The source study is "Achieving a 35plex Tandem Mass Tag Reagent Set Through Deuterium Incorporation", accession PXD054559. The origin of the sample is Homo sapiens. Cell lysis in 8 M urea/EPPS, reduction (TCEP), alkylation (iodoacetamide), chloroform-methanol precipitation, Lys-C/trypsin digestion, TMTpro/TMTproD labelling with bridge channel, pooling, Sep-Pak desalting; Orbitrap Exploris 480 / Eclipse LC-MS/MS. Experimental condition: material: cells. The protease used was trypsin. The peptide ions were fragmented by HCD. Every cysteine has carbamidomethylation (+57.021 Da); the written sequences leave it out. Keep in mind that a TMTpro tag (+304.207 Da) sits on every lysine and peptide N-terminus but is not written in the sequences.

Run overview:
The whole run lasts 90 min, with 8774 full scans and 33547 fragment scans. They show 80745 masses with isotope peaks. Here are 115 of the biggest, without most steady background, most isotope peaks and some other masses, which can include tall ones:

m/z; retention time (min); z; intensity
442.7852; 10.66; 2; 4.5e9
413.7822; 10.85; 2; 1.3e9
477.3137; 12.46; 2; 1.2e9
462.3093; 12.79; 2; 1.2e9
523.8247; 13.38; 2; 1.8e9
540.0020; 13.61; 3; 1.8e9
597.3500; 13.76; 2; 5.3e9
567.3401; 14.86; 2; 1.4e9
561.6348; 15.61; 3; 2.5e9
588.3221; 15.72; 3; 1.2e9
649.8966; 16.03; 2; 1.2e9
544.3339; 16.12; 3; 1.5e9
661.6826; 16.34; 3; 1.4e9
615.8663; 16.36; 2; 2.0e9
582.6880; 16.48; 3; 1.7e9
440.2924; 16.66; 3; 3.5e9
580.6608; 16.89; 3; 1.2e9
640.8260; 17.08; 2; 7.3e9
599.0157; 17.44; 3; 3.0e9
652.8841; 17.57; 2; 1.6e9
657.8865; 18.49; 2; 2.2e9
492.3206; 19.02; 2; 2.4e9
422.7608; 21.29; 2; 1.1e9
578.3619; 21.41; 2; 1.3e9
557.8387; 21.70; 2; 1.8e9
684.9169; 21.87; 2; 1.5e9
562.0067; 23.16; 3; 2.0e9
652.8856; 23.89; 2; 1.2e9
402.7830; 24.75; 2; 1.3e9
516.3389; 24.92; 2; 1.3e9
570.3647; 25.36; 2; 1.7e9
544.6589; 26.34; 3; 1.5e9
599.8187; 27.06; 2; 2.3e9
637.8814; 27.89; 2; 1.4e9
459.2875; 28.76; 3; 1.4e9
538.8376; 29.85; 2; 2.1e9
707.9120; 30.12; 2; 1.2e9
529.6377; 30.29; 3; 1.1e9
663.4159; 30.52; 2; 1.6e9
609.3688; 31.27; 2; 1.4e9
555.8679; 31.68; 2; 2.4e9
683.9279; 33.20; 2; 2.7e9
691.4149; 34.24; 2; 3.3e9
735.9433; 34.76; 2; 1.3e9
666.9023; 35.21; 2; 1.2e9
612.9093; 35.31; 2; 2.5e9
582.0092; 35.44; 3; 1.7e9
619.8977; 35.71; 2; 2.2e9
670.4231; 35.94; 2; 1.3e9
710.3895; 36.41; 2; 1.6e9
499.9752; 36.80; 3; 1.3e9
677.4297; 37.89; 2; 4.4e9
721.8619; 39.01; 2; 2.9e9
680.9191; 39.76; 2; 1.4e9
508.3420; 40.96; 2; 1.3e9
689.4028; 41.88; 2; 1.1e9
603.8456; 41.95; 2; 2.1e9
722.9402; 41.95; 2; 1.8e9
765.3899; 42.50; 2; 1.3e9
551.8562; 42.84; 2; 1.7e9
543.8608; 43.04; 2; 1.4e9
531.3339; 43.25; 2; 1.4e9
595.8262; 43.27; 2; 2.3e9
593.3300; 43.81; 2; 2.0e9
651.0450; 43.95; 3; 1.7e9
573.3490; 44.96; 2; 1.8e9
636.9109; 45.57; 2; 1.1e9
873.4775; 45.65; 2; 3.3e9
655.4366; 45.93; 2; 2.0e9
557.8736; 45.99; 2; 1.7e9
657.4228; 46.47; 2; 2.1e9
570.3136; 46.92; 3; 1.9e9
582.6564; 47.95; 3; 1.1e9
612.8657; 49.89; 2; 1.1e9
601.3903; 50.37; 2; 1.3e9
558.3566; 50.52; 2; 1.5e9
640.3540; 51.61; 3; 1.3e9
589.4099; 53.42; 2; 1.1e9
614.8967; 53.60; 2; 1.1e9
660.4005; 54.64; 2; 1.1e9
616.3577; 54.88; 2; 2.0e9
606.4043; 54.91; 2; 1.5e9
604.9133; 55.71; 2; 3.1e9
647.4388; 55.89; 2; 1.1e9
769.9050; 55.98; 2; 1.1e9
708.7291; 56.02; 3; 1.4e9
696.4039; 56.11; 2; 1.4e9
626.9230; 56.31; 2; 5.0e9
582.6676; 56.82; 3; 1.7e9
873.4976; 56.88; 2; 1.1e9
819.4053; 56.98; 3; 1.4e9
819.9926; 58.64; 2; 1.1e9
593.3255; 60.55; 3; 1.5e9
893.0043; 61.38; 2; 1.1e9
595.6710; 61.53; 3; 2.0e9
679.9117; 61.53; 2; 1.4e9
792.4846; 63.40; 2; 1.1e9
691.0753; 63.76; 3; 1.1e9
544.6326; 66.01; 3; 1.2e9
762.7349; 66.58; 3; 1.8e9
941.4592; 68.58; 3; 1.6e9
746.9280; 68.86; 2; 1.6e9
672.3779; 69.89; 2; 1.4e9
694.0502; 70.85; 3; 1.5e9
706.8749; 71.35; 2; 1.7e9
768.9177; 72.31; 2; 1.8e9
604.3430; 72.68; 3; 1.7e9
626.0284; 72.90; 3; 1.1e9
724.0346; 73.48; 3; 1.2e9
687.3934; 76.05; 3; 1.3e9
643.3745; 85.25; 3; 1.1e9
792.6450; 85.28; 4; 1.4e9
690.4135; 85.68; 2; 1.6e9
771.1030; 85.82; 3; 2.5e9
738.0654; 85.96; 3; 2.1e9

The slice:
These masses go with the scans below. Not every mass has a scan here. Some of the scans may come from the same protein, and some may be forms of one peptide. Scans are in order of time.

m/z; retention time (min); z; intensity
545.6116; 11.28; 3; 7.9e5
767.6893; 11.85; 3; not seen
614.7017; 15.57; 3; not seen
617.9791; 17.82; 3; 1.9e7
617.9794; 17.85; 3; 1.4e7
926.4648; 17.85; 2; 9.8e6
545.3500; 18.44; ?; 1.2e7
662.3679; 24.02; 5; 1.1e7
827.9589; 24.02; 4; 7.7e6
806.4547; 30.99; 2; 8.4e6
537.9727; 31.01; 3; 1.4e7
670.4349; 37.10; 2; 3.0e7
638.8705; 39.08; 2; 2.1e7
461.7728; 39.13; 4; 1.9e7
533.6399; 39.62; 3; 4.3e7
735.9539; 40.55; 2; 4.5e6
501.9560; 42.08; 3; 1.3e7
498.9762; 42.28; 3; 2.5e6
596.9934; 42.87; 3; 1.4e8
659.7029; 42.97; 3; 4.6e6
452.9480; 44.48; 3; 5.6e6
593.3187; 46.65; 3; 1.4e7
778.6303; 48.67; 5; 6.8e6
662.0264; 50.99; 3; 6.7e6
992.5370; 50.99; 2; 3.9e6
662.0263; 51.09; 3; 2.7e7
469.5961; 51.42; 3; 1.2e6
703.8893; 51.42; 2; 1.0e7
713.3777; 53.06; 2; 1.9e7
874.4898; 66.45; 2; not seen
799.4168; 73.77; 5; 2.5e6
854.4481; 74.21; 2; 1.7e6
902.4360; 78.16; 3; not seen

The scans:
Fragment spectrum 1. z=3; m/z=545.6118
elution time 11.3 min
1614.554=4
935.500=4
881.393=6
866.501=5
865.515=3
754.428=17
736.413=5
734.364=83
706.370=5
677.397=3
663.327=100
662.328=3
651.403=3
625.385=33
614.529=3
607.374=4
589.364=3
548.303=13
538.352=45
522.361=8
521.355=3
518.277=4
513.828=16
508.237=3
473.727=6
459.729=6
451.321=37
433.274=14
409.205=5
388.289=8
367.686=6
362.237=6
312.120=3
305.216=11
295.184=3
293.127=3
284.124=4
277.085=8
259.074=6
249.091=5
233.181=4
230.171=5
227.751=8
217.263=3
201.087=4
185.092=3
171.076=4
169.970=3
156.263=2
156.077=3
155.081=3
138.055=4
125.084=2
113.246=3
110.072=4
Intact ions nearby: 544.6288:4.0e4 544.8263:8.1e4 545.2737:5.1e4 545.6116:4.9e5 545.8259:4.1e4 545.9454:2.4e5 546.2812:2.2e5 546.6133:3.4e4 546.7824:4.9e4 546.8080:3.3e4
Likeliest peptide: GADDAM(+15.99)ESSK
Match confidence: 99%
Fragment matches: 249.091 internal-M(+15.99)E-CO | 259.074 internal-M(+15.99)E-H2O | 277.085 internal-M(+15.99)E | 305.216 whole tag | 362.237 b1 | 433.274 b2 | 451.321 y1 | 538.352 y2 | 548.303 b3 | 607.374 y3-H2O | 625.385 y3 | 663.327 b4 | 706.370 a5 | 734.364 b5 | 736.413 y4-H2O | 754.428 y4 | 881.393 b6

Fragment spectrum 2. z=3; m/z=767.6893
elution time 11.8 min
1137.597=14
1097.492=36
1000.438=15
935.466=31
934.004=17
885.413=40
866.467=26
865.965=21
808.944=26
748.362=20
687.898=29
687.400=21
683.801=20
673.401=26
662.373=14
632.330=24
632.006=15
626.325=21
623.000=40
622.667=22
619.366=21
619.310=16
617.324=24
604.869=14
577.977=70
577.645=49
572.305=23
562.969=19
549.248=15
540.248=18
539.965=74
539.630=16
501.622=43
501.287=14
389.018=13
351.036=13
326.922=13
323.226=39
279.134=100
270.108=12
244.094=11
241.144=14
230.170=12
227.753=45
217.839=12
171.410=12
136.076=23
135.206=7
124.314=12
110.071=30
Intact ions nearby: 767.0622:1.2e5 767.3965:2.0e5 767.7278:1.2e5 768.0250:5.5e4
Likeliest peptide: VEEEGSPGDPDHEASTQGR
Match confidence: 90%
Fragment matches: 110.071 H immonium | 270.108 internal-PGD | 540.248 y10-H2O++ | 549.248 y10++ | 619.310 y6 | 662.373 b3 | 683.801 y13++ | 748.362 y7 | 885.413 y8 | 935.466 b6 | 1000.438 y9 | 1097.492 y10

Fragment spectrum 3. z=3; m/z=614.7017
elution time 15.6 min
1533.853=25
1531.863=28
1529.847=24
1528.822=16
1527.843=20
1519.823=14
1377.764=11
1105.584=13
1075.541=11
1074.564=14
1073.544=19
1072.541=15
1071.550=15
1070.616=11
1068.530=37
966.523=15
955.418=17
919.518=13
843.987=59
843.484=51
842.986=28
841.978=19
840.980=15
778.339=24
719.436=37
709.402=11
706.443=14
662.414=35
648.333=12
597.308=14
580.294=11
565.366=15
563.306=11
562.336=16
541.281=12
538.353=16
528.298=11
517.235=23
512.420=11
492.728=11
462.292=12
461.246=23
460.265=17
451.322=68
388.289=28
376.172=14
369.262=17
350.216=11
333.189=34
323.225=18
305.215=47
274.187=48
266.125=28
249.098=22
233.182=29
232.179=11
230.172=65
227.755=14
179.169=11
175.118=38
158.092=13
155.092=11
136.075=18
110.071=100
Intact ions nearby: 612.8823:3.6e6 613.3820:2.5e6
Likeliest peptide: KGEAEGPGGK
Match confidence: 99%
Fragment matches: 305.215 whole tag | 369.262 b1++ | 451.322 y1 | 460.265 y7++ | 462.292 b3++ | 562.336 b5++ | 565.366 y3 | 662.414 y4 | 719.436 y5 | 919.518 y7 | 1105.584 y9

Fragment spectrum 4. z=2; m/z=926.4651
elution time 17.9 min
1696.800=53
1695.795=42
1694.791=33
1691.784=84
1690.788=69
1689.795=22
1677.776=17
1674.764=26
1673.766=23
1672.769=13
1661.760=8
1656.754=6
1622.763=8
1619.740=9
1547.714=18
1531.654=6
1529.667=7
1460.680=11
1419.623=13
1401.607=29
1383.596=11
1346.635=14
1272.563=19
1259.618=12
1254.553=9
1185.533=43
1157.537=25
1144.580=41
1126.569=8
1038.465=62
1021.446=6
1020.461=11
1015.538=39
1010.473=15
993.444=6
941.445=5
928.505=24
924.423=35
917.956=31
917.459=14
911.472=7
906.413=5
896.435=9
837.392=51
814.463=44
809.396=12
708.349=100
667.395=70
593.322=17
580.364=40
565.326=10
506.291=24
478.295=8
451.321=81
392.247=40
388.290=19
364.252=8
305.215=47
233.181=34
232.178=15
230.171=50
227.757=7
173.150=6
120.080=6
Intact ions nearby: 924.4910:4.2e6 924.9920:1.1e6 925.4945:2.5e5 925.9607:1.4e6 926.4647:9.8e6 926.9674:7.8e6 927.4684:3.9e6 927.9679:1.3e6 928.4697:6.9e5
Likeliest peptide: SNSDESNFSEK
Match confidence: 99%
Fragment matches: 120.080 F immonium | 305.215 whole tag | 364.252 a1 | 392.247 b1 | 451.321 y1 | 478.295 a2 | 506.291 b2 | 565.326 a3 | 580.364 y2 | 593.322 b3 | 667.395 y3 | 708.349 b4 | 809.396 a5 | 814.463 y4 | 837.392 b5 | 906.413 b6-H2O | 911.472 y5-NH3 | 917.459 parent-H2O++ | 917.956 parent-NH3++ | 924.423 b6 | 928.505 y5 | 1010.473 a7 | 1015.538 y6 | 1020.461 b7-H2O | 1021.446 b7-NH3 | 1038.465 b7 | 1126.569 y7-H2O | 1144.580 y7 | 1157.537 a8 | 1185.533 b8 | 1254.553 b9-H2O | 1259.618 y8 | 1272.563 b9 | 1346.635 y9 | 1383.596 b10-H2O | 1401.607 b10 | 1460.680 y10

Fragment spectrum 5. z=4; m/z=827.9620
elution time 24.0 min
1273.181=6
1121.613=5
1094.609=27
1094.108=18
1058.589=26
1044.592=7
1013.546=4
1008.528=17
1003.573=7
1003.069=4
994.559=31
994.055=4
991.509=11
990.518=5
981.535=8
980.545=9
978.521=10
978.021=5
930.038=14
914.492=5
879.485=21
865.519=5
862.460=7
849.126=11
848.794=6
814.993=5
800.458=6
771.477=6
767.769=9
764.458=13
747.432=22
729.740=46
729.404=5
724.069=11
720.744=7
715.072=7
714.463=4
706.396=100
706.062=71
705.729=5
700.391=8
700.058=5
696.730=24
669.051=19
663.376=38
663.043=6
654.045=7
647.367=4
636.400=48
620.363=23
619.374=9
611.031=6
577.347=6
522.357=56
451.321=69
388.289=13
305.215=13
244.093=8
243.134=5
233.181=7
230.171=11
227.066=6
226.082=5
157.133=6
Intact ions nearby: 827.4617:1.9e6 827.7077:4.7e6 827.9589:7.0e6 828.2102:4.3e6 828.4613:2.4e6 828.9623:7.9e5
Likeliest peptide: KKEENSTEEQALEDQNAK as its M+1 isotope
Match confidence: 99%
Fragment matches: 226.082 internal-EN-H2O | 243.134 internal-LE | 244.093 internal-EN | 305.215 whole tag | 451.321 y1 | 522.357 y2 | 577.347 b7+++ | 619.374 y3-NH3 | 620.363 b8+++ | 636.400 y3 | 663.376 b9+++ | 706.062 b10+++ | 706.396 b10+++ iso1 | 714.463 b4++ | 729.740 b11+++ | 747.432 y4-NH3 | 764.458 y4 | 771.477 b5++ | 814.993 b6++ | 848.794 b14+++ | 849.126 b14+++ iso1 | 862.460 y5-NH3 | 865.519 b7++ | 879.485 y5 | 930.038 b8++ | 990.518 y6-H2O | 991.509 y6-NH3 | 994.559 b9++ | 1008.528 y6 | 1058.589 b10++ | 1094.108 b11++ | 1094.609 b11++ iso1 | 1121.613 y7

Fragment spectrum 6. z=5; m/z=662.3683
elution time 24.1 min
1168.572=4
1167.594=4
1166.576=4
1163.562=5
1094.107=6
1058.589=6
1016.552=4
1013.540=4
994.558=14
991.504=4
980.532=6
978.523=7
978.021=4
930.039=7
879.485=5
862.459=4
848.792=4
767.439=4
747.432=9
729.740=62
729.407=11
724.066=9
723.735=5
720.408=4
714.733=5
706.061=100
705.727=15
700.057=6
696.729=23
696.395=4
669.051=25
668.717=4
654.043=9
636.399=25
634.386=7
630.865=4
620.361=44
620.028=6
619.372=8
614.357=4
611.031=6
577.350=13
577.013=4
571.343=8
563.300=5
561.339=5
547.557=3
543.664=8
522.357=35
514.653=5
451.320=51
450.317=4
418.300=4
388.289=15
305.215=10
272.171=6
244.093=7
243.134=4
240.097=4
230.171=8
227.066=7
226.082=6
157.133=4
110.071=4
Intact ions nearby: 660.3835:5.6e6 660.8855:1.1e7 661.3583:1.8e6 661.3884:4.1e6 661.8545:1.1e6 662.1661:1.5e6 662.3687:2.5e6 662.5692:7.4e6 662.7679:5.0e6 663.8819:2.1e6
Likeliest peptide: KKEENSTEEQALEDQNAK
Match confidence: 99%
Fragment matches: 226.082 internal-EN-H2O | 243.134 internal-LE | 244.093 internal-EN | 305.215 whole tag | 451.320 y1 | 514.653 b5+++ | 522.357 y2 | 543.664 b6+++ | 577.350 b7+++ | 619.372 y3-NH3 | 620.361 b8+++ | 636.399 y3 | 706.061 b10+++ | 729.740 b11+++ | 747.432 y4-NH3 | 767.439 b12+++ | 848.792 b14+++ | 862.459 y5-NH3 | 879.485 y5 | 930.039 b8++ | 991.504 y6-NH3 | 994.558 b9++ | 1058.589 b10++ | 1094.107 b11++

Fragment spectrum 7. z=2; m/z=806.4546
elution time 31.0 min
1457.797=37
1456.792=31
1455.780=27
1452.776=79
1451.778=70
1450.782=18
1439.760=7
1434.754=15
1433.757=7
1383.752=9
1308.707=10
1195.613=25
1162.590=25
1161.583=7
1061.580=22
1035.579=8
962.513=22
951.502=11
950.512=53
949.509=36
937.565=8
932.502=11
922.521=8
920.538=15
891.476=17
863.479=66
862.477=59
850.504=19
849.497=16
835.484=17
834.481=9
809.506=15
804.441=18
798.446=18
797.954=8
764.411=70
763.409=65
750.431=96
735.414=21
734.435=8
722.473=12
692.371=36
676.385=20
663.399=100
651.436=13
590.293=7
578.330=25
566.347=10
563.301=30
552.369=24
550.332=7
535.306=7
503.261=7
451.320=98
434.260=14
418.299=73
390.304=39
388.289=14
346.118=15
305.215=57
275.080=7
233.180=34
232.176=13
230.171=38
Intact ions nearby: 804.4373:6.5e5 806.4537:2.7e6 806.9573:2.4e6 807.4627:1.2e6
Likeliest peptide: ICNAVSPDK
Match confidence: 99%
Fragment matches: 305.215 whole tag | 346.118 internal-CNA | 390.304 a1 | 418.299 b1 | 451.320 y1 | 550.332 a2 | 566.347 y2 | 578.330 b2 | 663.399 y3 | 692.371 b3 | 735.414 a4 | 750.431 y4 | 763.409 b4 | 834.481 a5 | 849.497 y5 | 862.477 b5 | 920.538 y6 | 949.509 b6 | 1161.583 b8

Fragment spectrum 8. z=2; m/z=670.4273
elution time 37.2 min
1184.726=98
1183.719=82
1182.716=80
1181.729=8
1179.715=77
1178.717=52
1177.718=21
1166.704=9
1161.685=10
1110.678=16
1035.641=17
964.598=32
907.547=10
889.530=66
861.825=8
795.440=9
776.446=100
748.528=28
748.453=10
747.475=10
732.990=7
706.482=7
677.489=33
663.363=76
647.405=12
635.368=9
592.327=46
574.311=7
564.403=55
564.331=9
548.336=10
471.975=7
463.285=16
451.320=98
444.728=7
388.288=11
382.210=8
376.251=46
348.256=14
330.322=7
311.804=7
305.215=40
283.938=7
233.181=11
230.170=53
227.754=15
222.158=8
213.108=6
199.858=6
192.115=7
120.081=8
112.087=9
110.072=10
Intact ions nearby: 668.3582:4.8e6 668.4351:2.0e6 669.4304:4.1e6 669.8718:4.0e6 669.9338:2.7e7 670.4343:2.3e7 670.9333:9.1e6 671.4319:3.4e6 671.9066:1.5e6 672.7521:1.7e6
Likeliest peptide: ASEALLK
Match confidence: 99%
Fragment matches: 305.215 whole tag | 348.256 a1 | 376.251 b1 | 451.320 y1 | 463.285 b2 | 564.331 a3 | 564.403 y2 | 574.311 b3-H2O | 592.327 b3 | 635.368 a4 | 663.363 b4 | 677.489 y3 | 748.453 a5 | 748.528 y4 | 776.446 b5 | 889.530 b6 | 964.598 y6

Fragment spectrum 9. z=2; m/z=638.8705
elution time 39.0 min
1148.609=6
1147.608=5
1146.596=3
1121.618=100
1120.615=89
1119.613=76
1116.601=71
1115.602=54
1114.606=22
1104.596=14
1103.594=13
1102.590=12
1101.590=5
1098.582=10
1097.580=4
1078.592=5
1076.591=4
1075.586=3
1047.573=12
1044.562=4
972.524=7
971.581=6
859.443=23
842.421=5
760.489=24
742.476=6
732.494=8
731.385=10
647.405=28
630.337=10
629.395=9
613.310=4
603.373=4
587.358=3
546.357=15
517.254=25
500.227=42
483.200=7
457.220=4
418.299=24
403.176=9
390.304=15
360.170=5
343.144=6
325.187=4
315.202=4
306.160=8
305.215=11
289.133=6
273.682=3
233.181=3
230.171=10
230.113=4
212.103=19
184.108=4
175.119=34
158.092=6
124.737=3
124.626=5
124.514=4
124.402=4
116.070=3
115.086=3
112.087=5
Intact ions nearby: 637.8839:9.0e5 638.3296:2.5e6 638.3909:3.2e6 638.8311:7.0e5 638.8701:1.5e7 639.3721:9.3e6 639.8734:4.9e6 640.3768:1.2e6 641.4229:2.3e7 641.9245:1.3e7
Likeliest peptide: IQTLPNMR
Match confidence: 99%
Fragment matches: 112.087 R-NH3 immonium | 158.092 y1-NH3 | 175.119 y1 | 289.133 y2-NH3 | 305.215 whole tag | 306.160 y2 | 325.187 internal-LPN | 343.144 internal-PNM | 390.304 a1 | 403.176 y3-NH3 | 418.299 b1 | 500.227 y4-NH3 | 517.254 y4 | 546.357 b2 | 613.310 y5-NH3 | 629.395 b3-H2O | 630.337 y5 | 647.405 b3 | 731.385 y6 | 732.494 a4 | 742.476 b4-H2O | 760.489 b4 | 842.421 y7-NH3 | 859.443 y7 | 971.581 b6

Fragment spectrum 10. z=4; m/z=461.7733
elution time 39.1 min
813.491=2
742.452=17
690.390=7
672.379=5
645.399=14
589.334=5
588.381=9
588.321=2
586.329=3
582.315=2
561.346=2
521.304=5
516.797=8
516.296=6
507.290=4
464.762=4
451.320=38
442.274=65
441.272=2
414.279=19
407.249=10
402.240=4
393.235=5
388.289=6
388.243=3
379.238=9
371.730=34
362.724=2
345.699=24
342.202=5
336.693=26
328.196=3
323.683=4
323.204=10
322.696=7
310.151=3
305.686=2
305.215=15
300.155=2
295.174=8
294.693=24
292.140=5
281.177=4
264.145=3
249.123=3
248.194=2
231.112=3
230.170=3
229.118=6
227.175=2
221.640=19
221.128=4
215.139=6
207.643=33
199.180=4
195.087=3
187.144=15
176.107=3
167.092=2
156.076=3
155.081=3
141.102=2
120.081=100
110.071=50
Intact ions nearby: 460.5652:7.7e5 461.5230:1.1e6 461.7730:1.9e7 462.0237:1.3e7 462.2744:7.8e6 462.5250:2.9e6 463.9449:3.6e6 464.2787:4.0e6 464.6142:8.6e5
Likeliest peptide: HFTILDAPGHK
Match confidence: 99%
Fragment matches: 110.071 H immonium | 120.081 F immonium | 155.081 internal-PG | 167.092 internal-GH-CO | 187.144 internal-TI-CO | 195.087 internal-GH | 199.180 internal-IL-CO | 215.139 internal-TI | 221.128 internal-FT-CO | 221.640 b1++ | 227.175 internal-IL | 229.118 internal-LD | 231.112 internal-FT-H2O | 249.123 internal-FT | 292.140 internal-PGH | 294.693 y2++ | 295.174 b2++ | 300.155 internal-LDA | 305.215 whole tag | 323.204 y3++ | 336.693 b3-H2O++ | 342.202 internal-ILD | 345.699 b3++ | 371.730 y4++ | 393.235 b4-H2O++ | 402.240 b4++ | 407.249 y5++ | 414.279 a1 | 442.274 b1 | 451.320 y1 | 464.762 y6++ | 507.290 b6-H2O++ | 516.296 b6++ | 516.797 b6++ iso1 | 521.304 y7++ | 561.346 a2 | 588.381 y2 | 645.399 y3 | 672.379 b3-H2O | 690.390 b3 | 742.452 y4 | 813.491 y5

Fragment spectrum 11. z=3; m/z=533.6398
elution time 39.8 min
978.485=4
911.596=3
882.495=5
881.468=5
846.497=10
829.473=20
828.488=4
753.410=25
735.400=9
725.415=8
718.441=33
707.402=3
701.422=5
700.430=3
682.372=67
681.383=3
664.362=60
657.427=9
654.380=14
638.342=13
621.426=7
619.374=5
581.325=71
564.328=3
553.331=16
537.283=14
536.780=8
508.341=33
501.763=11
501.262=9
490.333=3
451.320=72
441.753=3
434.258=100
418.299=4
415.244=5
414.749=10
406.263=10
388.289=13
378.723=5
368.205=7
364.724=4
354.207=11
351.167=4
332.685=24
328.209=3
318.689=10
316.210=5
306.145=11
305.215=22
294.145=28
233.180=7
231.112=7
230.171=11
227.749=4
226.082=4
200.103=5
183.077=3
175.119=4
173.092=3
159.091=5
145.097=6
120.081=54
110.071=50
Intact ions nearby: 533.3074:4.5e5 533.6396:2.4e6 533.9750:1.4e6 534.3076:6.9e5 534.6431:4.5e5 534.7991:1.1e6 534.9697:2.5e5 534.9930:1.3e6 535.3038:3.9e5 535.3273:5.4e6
Likeliest peptide: EFTAQN(-17.03)LGK
Match confidence: 90%
Fragment matches: 120.081 F immonium | 145.097 internal-TA-CO | 173.092 internal-TA | 200.103 internal-AQ | 226.082 internal-QN(-17.03) | 305.215 whole tag | 406.263 a1 | 415.244 y5-NH3++ | 434.258 b1 | 451.320 y1 | 490.333 y2-H2O | 508.341 y2 | 553.331 a2 | 581.325 b2 | 621.426 y3 | 654.380 a3 | 664.362 b3-H2O | 682.372 b3 | 700.430 y4-H2O | 701.422 y4-NH3 | 718.441 y4 | 725.415 a4 | 735.400 b4-H2O | 753.410 b4 | 829.473 y5-NH3 | 846.497 y5 | 881.468 b5 | 978.485 b6

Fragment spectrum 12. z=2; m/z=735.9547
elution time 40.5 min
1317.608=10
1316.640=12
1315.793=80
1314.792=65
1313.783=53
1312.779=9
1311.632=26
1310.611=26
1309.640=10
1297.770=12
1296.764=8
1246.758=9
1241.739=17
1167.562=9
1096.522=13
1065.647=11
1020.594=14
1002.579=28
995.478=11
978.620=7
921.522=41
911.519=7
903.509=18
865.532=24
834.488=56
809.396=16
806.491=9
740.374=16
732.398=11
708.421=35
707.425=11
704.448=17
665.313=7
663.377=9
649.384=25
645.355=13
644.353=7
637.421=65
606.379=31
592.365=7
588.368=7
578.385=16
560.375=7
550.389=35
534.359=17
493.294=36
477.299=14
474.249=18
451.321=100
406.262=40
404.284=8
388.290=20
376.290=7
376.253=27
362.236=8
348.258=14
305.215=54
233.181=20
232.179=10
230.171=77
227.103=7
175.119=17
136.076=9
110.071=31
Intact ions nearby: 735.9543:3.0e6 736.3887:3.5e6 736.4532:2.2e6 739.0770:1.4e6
Likeliest peptide: TSIEVSVK
Match confidence: 99%
Fragment matches: 305.215 whole tag | 406.262 b1 | 451.321 y1 | 493.294 b2 | 550.389 y2 | 578.385 a3 | 588.368 b3-H2O | 606.379 b3 | 637.421 y3 | 806.491 a5 | 834.488 b5 | 865.532 y5 | 903.509 b6-H2O | 921.522 b6 | 978.620 y6 | 1002.579 b7-H2O | 1020.594 b7 | 1065.647 y7

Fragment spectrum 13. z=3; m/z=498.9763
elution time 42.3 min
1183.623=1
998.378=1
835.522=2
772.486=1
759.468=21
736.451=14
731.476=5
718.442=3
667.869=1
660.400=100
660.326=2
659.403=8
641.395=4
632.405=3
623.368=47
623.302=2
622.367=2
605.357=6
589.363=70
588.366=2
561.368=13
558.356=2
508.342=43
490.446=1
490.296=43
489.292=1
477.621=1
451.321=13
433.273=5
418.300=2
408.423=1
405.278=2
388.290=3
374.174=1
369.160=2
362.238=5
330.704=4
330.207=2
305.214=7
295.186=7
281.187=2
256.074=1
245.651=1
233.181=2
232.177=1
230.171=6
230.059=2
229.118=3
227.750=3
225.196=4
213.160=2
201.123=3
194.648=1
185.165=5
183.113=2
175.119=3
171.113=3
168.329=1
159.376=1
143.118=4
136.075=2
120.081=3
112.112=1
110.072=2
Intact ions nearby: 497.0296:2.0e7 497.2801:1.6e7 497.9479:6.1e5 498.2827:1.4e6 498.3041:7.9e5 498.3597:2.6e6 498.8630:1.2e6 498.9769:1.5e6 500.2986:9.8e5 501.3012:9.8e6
Likeliest peptide: GAGVAVLN(+0.98)GK
Match confidence: 99%
Fragment matches: 143.118 internal-VA-CO | 171.113 internal-VA | 185.165 internal-VL-CO | 201.123 internal-LN(+0.98)-CO | 213.160 internal-VL | 229.118 internal-LN(+0.98) | 305.214 whole tag | 362.238 b1 | 405.278 a2 | 433.273 b2 | 451.321 y1 | 490.296 b3 | 508.342 y2 | 561.368 a4 | 589.363 b4 | 605.357 y3-H2O | 623.368 y3 | 632.405 a5 | 660.400 b5 | 718.442 y4-H2O | 731.476 a6 | 736.451 y4 | 759.468 b6 | 835.522 y5

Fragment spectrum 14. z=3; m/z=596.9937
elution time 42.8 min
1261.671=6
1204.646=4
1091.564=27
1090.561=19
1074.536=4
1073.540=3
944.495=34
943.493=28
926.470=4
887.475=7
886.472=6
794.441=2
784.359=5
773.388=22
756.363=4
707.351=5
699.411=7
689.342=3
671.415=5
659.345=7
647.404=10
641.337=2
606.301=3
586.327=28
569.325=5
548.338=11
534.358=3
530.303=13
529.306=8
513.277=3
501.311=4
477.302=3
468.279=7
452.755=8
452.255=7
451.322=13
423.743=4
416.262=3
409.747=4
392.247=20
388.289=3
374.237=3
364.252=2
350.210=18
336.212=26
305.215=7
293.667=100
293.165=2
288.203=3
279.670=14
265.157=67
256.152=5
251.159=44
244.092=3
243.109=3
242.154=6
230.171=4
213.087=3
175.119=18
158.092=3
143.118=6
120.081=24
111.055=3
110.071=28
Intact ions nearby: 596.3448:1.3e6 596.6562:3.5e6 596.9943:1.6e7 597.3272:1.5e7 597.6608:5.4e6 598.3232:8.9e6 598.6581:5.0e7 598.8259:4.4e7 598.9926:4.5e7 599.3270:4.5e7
Likeliest peptide: SHGLFGLNENQLR
Match confidence: 99%
Fragment matches: 110.071 H immonium | 120.081 F immonium | 158.092 y1-NH3 | 175.119 y1 | 243.109 internal-NQ | 244.092 internal-NE | 256.152 b2-H2O++ | 265.157 b2++ | 288.203 y2 | 293.667 b3++ | 305.215 whole tag | 350.210 b4++ | 364.252 a1 | 392.247 b1 | 416.262 y3 | 423.743 b5++ | 452.255 b6++ | 452.755 b6++ iso1 | 501.311 a2 | 513.277 y4-NH3 | 529.306 b2 | 530.303 y4 | 586.327 b3 | 641.337 y5-H2O | 659.345 y5 | 671.415 a4 | 699.411 b4 | 756.363 y6-NH3 | 773.388 y6 | 886.472 y7 | 887.475 y7 iso1 | 926.470 y8-NH3 | 943.493 y8 | 1073.540 y9-NH3 | 1074.536 y9-NH3 iso1 | 1090.561 y9

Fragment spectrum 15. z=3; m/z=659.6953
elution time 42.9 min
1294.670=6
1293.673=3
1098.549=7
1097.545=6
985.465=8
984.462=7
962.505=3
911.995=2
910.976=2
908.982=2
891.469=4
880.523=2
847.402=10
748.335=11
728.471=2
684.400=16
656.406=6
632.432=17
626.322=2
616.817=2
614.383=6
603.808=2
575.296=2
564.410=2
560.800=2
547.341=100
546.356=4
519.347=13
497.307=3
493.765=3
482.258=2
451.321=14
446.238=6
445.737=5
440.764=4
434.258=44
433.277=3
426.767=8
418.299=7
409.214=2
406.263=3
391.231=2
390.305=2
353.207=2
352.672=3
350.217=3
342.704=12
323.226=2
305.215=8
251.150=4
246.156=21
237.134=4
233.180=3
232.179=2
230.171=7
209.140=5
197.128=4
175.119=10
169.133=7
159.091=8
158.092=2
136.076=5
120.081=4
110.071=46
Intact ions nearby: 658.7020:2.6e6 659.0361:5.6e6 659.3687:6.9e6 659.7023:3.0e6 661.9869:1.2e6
Likeliest peptide: LEHPVLHVSWNDAR
Match confidence: 99%
Fragment matches: 110.071 H immonium | 158.092 y1-NH3 | 159.091 W immonium | 169.133 internal-PV-CO | 175.119 y1 | 197.128 internal-PV | 209.140 internal-HV-CO | 237.134 internal-HV | 246.156 y2 | 251.150 internal-LH | 305.215 whole tag | 342.704 b3++ | 350.217 internal-VLH | 390.305 a1 | 391.231 b4++ | 418.299 b1 | 440.764 b5++ | 497.307 b6++ | 519.347 a2 | 547.341 b2 | 656.406 a3 | 684.400 b3 | 748.335 y6 | 847.402 y7 | 880.523 b5 | 984.462 y8 | 985.465 y8 iso1 | 1097.545 y9 | 1098.549 y9 iso1 | 1293.673 y11

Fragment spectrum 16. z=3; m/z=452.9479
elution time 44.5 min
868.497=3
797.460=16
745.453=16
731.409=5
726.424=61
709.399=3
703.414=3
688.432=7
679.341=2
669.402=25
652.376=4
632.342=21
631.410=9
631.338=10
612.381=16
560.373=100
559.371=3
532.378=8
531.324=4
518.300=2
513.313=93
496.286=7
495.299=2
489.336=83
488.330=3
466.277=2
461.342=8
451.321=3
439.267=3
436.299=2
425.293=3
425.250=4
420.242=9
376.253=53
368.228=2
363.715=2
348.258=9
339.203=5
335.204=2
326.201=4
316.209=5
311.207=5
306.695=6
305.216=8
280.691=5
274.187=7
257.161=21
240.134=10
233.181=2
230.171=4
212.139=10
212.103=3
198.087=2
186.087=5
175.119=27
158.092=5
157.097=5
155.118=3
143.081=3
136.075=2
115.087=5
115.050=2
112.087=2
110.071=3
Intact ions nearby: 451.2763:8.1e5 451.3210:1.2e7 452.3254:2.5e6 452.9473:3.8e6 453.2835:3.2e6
Likeliest peptide: ALAGQLPAVGR
Match confidence: 50%
Other candidates: ALAQGLPAVGR (prob. 40%)
The order of two neighbouring residues is in doubt.
Fragment matches for the first candidate: 112.087 R-NH3 immonium | 157.097 internal-VG | 158.092 y1-NH3 | 175.119 y1 | 186.087 internal-GQ | 305.216 whole tag | 306.695 y6++ | 339.203 internal-QLP | 348.258 a1 | 376.253 b1 | 461.342 a2 | 489.336 b2 | 532.378 a3 | 560.373 b3 | 612.381 y6 | 745.453 b5 | 797.460 y8 | 868.497 y9

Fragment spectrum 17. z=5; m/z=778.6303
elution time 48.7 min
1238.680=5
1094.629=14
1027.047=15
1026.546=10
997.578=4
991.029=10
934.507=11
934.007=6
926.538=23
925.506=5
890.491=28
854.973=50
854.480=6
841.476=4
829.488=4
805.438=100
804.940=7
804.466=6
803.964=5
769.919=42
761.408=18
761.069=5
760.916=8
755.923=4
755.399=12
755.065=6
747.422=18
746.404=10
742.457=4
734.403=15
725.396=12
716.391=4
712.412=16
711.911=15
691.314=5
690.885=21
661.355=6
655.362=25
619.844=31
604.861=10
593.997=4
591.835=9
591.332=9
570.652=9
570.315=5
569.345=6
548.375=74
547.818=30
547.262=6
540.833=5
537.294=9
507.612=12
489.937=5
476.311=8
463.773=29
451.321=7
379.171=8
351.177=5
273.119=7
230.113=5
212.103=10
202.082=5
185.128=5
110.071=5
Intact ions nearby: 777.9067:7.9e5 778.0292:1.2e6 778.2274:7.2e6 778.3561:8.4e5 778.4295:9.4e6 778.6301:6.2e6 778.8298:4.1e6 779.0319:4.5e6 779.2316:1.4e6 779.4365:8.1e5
Likeliest peptide: KVDEGAGDSAAVASGGAQTLALAGSPAPSGHPK as its M+2 isotope
Match confidence: 98%
Fragment matches: 110.071 H immonium | 185.128 internal-LA | 202.082 internal-SGG | 212.103 internal-QT-H2O | 230.113 internal-QT | 273.119 internal-ASGG | 379.171 internal-PSGH | 451.321 y1 | 463.773 y6++ | 476.311 b3++ | 540.833 b4++ | 547.262 internal-PAPSGH | 547.818 y8++ | 548.375 y2 | 569.345 b5++ | 591.332 y9++ | 591.835 y9++ iso1 | 604.861 b6++ | 619.844 y10++ | 655.362 y11++ | 690.885 b8++ | 711.911 y12++ | 712.412 y12++ iso1 | 725.396 b9-H2O++ | 734.403 b9++ | 742.457 y4 | 747.422 y13++ | 760.916 b10-H2O++ | 761.408 b10-NH3++ | 769.919 b10++ | 803.964 y14++ | 804.466 y14++ iso1 | 805.438 b11++ | 829.488 y5 | 854.480 y15++ | 854.973 b12++ | 890.491 b13++ | 926.538 y6 | 934.007 b14++ | 934.507 b14++ iso1 | 991.029 b16++ | 997.578 y7 | 1026.546 b17++ | 1027.047 b17++ iso1 | 1094.629 y8 | 1238.680 y10

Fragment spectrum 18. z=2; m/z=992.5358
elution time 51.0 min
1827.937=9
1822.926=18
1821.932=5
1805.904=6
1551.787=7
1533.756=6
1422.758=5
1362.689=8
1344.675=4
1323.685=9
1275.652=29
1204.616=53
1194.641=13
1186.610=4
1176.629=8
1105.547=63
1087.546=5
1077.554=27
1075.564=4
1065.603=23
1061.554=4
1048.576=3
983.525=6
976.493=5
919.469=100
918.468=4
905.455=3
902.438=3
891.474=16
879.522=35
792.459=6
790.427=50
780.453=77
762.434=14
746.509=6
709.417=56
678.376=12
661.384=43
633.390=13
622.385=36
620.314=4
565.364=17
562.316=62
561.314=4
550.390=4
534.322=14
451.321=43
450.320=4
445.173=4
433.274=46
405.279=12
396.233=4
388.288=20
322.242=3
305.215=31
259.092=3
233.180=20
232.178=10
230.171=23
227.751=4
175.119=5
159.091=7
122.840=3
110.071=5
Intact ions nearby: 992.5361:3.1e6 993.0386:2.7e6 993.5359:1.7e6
Likeliest peptide: QEVEEWVASGNK
Match confidence: 99%
Fragment matches: 159.091 W immonium | 259.092 internal-EE | 305.215 whole tag | 405.279 a1 | 433.274 b1 | 445.173 internal-EEW | 451.321 y1 | 534.322 a2 | 562.316 b2 | 565.364 y2 | 622.385 y3 | 633.390 a3 | 661.384 b3 | 709.417 y4 | 762.434 a4 | 780.453 y5 | 790.427 b4 | 879.522 y6 | 891.474 a5 | 902.438 b5-NH3 | 919.469 b5 | 983.525 parent-H2O++ | 1048.576 y7-NH3 | 1065.603 y7 | 1077.554 a6 | 1087.546 b6-H2O | 1105.547 b6 | 1176.629 y8-H2O | 1186.610 b7-H2O | 1194.641 y8 | 1204.616 b7 | 1275.652 b8 | 1323.685 y9 | 1344.675 b9-H2O | 1362.689 b9 | 1422.758 y10 | 1533.756 b11 | 1551.787 y11

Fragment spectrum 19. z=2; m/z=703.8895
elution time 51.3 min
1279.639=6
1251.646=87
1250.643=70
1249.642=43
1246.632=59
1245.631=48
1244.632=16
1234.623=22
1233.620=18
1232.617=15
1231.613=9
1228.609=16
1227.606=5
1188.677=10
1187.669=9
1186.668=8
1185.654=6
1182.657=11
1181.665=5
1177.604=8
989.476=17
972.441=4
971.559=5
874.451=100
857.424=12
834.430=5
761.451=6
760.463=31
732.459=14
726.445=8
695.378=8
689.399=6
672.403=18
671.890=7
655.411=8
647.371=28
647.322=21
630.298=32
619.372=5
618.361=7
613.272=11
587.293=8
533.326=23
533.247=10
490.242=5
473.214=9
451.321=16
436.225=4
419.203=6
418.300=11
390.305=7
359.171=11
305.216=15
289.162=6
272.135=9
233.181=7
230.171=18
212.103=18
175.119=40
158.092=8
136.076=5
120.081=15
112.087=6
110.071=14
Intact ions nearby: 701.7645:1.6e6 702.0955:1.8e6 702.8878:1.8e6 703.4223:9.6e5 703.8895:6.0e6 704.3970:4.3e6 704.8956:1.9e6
Likeliest peptide: LDNLPNFNR
Match confidence: 99%
Fragment matches: 112.087 R-NH3 immonium | 120.081 F immonium | 158.092 y1-NH3 | 175.119 y1 | 272.135 y2-NH3 | 289.162 y2 | 305.216 whole tag | 359.171 internal-PNF | 390.305 a1 | 418.300 b1 | 419.203 y3-NH3 | 436.225 y3 | 473.214 internal-PNFN | 533.247 y4-NH3 | 533.326 b2 | 619.372 a3 | 630.298 y5-NH3 | 647.322 y5 | 647.371 b3 | 695.378 parent-NH3++ | 732.459 a4 | 760.463 b4 | 857.424 y7-NH3 | 874.451 y7 | 971.559 b6 | 972.441 y8-NH3 | 989.476 y8

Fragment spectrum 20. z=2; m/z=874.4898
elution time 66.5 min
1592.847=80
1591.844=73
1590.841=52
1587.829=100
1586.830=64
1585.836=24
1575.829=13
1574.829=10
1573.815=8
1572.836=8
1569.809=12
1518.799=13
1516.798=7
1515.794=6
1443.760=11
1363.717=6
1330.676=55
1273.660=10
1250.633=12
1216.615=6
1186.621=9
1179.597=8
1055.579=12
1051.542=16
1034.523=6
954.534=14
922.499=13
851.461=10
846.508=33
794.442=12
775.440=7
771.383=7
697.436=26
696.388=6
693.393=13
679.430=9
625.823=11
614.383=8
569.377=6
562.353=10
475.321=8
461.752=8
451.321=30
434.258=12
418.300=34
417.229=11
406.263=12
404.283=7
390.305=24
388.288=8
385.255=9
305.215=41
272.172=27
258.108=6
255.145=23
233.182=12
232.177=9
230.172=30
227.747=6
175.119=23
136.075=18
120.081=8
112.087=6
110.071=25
Likeliest peptide: IGSMTGAEQALLPR
Match confidence: 99%
Fragment matches: 112.087 R-NH3 immonium | 175.119 y1 | 255.145 y2-NH3 | 258.108 internal-GAE | 272.172 y2 | 305.215 whole tag | 385.255 y3 | 390.305 a1 | 418.300 b1 | 475.321 b2 | 562.353 b3 | 569.377 y5 | 693.393 b4 | 697.436 y6 | 794.442 b5 | 851.461 b6 | 922.499 b7 | 954.534 y9 | 1051.542 b8 | 1055.579 y10 | 1179.597 b9 | 1186.621 y11 | 1250.633 b10 | 1273.660 y12 | 1330.676 y13 | 1363.717 b11

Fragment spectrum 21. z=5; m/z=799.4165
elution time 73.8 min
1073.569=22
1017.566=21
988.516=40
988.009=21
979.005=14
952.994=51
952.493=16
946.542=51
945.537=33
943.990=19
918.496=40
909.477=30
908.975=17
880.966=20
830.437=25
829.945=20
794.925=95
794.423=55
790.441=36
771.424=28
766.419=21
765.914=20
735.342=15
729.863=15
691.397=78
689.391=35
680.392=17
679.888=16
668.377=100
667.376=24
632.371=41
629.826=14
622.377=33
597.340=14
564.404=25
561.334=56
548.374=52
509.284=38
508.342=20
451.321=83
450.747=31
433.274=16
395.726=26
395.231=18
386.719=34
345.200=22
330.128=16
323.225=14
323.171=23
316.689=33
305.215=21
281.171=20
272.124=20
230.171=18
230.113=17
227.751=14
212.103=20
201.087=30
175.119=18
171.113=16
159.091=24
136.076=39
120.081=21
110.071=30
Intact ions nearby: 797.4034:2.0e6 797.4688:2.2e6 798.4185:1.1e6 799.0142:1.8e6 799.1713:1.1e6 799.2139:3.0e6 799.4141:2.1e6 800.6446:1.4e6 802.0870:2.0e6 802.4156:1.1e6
Likeliest peptide: GAQAGTQVEEAEAEAVAVASGTAGGDDGGASGRPLPK as its M+3 isotope
Match confidence: 90%
Fragment matches: 212.103 internal-AGT-H2O | 230.113 internal-AGT | 272.124 internal-AEA | 305.215 whole tag | 330.128 internal-EEA | 433.274 b2 | 451.321 y1 | 548.374 y2 | 561.334 b3 | 622.377 y10++ | 632.371 b4 | 679.888 y11++ | 680.392 y11++ iso1 | 689.391 b5 | 765.914 y13++ | 766.419 y13++ iso1 | 790.441 b6 | 794.423 y14++ | 794.925 y14++ iso1 | 829.945 y15++ | 908.975 y17++ | 909.477 y17++ iso1 | 918.496 b7 | 943.990 y18-NH3++ | 952.493 y18++ | 952.994 y18++ iso1 | 979.005 y19-H2O++ | 988.009 y19++ | 988.516 y19++ iso1 | 1017.566 b8

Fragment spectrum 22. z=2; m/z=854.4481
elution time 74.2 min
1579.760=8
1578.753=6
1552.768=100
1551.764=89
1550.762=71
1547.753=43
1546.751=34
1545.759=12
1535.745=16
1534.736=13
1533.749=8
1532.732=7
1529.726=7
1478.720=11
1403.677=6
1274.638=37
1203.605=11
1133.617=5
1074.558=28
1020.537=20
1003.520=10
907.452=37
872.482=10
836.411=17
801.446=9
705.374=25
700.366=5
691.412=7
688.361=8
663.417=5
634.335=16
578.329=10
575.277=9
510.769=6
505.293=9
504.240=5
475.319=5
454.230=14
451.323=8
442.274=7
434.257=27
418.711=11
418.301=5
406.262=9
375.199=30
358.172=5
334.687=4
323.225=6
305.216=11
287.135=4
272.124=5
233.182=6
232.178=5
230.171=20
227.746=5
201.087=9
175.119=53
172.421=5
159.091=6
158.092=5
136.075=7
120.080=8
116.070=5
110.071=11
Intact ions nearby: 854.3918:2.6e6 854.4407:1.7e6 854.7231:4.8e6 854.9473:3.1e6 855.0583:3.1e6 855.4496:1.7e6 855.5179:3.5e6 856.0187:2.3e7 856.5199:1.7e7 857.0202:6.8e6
Likeliest peptide: EAEAMALLAEAER
Match confidence: 99%
Fragment matches: 158.092 y1-NH3 | 175.119 y1 | 272.124 internal-AEA | 287.135 y2-NH3 | 305.216 whole tag | 358.172 y3-NH3 | 375.199 y3 | 406.262 a1 | 434.257 b1 | 504.240 y4 | 505.293 b2 | 575.277 y5 | 634.335 b3 | 688.361 y6 | 705.374 b4 | 801.446 y7 | 836.411 b5 | 872.482 y8 | 907.452 b6 | 1003.520 y9 | 1020.537 b7 | 1074.558 y10 | 1133.617 b8 | 1203.605 y11 | 1274.638 y12

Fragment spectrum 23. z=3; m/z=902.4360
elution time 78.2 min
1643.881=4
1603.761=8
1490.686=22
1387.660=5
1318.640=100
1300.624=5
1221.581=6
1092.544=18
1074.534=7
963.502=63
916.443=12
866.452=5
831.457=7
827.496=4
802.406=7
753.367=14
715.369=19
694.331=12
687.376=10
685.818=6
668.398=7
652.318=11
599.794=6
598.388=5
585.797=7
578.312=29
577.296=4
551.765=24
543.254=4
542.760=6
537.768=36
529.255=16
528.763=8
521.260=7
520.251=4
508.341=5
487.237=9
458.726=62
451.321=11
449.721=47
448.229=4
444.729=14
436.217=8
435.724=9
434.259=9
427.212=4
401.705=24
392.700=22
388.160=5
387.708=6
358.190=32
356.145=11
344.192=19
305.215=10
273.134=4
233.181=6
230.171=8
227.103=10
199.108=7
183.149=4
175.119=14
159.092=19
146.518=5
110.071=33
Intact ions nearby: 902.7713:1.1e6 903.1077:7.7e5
Likeliest peptide: ESGHSNWLGDPEEPLTGFSWR
Match confidence: 99%
Fragment matches: 110.071 H immonium | 159.092 W immonium | 175.119 y1 | 199.108 internal-PE-CO | 227.103 internal-PE | 305.215 whole tag | 356.145 internal-PEE | 358.190 b4++ | 388.160 internal-SNW | 392.700 b5-H2O++ | 401.705 b5++ | 434.259 b1 | 448.229 y3 | 449.721 b6-H2O++ | 458.726 b6++ | 537.768 y9-H2O++ | 542.760 b7-H2O++ | 543.254 b7-NH3++ | 551.765 b7++ | 577.296 y4-H2O | 578.312 b3 | 599.794 b8-NH3++ | 652.318 y5 | 685.818 b10-NH3++ | 687.376 a4 | 694.331 b10++ | 715.369 b4 | 753.367 y6 | 802.406 b5 | 866.452 y7 | 916.443 b6 | 963.502 y8 | 1074.534 y9-H2O | 1092.544 y9 | 1221.581 y10 | 1300.624 y11-H2O | 1318.640 y11 | 1387.660 b10 | 1490.686 y13 | 1603.761 y14

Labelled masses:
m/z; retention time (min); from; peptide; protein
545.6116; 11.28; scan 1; GADDAM(+15.99)ESSK; ATL3
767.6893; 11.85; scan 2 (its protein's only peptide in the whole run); VEEEGSPGDPDHEASTQGR; OGFR (rests on one peptide)
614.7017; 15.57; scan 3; KGEAEGPGGK; KMT2D
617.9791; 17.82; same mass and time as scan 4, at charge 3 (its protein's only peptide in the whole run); SNSDESNFSEK; BCL10 (rests on one peptide)
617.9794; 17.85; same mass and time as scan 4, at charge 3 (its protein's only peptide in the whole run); SNSDESNFSEK; BCL10 (rests on one peptide)
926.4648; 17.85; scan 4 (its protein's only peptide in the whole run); SNSDESNFSEK; BCL10 (rests on one peptide)
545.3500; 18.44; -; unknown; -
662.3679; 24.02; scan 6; KKEENSTEEQALEDQNAK; UTP3
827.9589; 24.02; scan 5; KKEENSTEEQALEDQNAK as its M+1 isotope; UTP3
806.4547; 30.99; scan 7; ICNAVSPDK; MTHFD2
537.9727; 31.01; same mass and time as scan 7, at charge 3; ICNAVSPDK; MTHFD2
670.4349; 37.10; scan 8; ASEALLK; KMT2D
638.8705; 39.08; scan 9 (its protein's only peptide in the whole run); IQTLPNMR; TP53BP2 (rests on one peptide)
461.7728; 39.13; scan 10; HFTILDAPGHK; GSPT1 (or a close relative)
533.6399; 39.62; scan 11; EFTAQN(-17.03)LGK; EIF3H
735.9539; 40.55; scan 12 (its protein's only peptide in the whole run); TSIEVSVK; POU3F2 (or a close relative) (rests on one peptide)
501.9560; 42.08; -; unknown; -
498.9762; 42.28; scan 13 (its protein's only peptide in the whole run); GAGVAVLN(+0.98)GK; IVNS1ABP (rests on one peptide)
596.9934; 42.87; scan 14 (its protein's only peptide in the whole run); SHGLFGLNENQLR; ZC3HAV1L (rests on one peptide)
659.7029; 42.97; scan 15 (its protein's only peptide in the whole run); LEHPVLHVSWNDAR; SUMF2 (rests on one peptide)
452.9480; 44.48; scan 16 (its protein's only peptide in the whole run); ALAGQLPAVGR (uncertain); ATG13, if the peptide is right (rests on one peptide)
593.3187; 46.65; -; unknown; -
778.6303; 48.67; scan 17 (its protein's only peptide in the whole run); KVDEGAGDSAAVASGGAQTLALAGSPAPSGHPK as its M+2 isotope; OGFR (rests on one peptide)
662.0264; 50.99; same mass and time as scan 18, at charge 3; QEVEEWVASGNK; MTHFD2
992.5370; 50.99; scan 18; QEVEEWVASGNK; MTHFD2
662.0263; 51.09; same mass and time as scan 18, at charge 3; QEVEEWVASGNK; MTHFD2
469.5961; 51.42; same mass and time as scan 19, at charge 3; LDNLPNFNR; GSPT1 (or a close relative)
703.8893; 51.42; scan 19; LDNLPNFNR; GSPT1 (or a close relative)
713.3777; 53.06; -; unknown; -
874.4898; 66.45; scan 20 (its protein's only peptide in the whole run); IGSMTGAEQALLPR; SLC4A2 (rests on one peptide)
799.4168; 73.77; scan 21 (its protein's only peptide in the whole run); GAQAGTQVEEAEAEAVAVASGTAGGDDGGASGRPLPK as its M+3 isotope; SLC4A2 (rests on one peptide)
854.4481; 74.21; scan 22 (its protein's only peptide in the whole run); EAEAMALLAEAER; NAPA (rests on one peptide)
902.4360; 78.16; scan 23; ESGHSNWLGDPEEPLTGFSWR; ATL3

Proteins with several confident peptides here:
- Scans 1 and 23: 2 peptides of Atlastin-3 (ATL3, Q6DD88). These scans cover residues 14-23 and 89-109 of its 541 residues.
- Scans 2 and 17: 2 peptides of Opioid growth factor receptor (OGFR, Q9NZT2). These scans cover residues 310-328 and 460-492 of its 677 residues.
- Scans 3 and 8: 2 peptides of Histone-lysine N-methyltransferase 2D (KMT2D, O14686). These scans cover residues 4547-4553 and 4832-4841 of its 5537 residues.
- Scans 7 and 18: 2 peptides of Bifunctional methylenetetrahydrofolate dehydrogenase/cyclohydrolase, mitochondrial (MTHFD2, P13995). These scans cover residues 55-66 and 144-152 of its 350 residues.
- Scans 10 and 19: 2 peptides of Eukaryotic peptide chain release factor GTP-binding subunit ERF3A (GSPT1, P15170). These scans cover residues 153-163 and 288-296 of its 499 residues. Each could also come from a close relative.
- Scans 20 and 21: 2 peptides of Anion exchange protein 2 (SLC4A2, P04920). These scans cover residues 189-225 and 241-254 of its 1241 residues.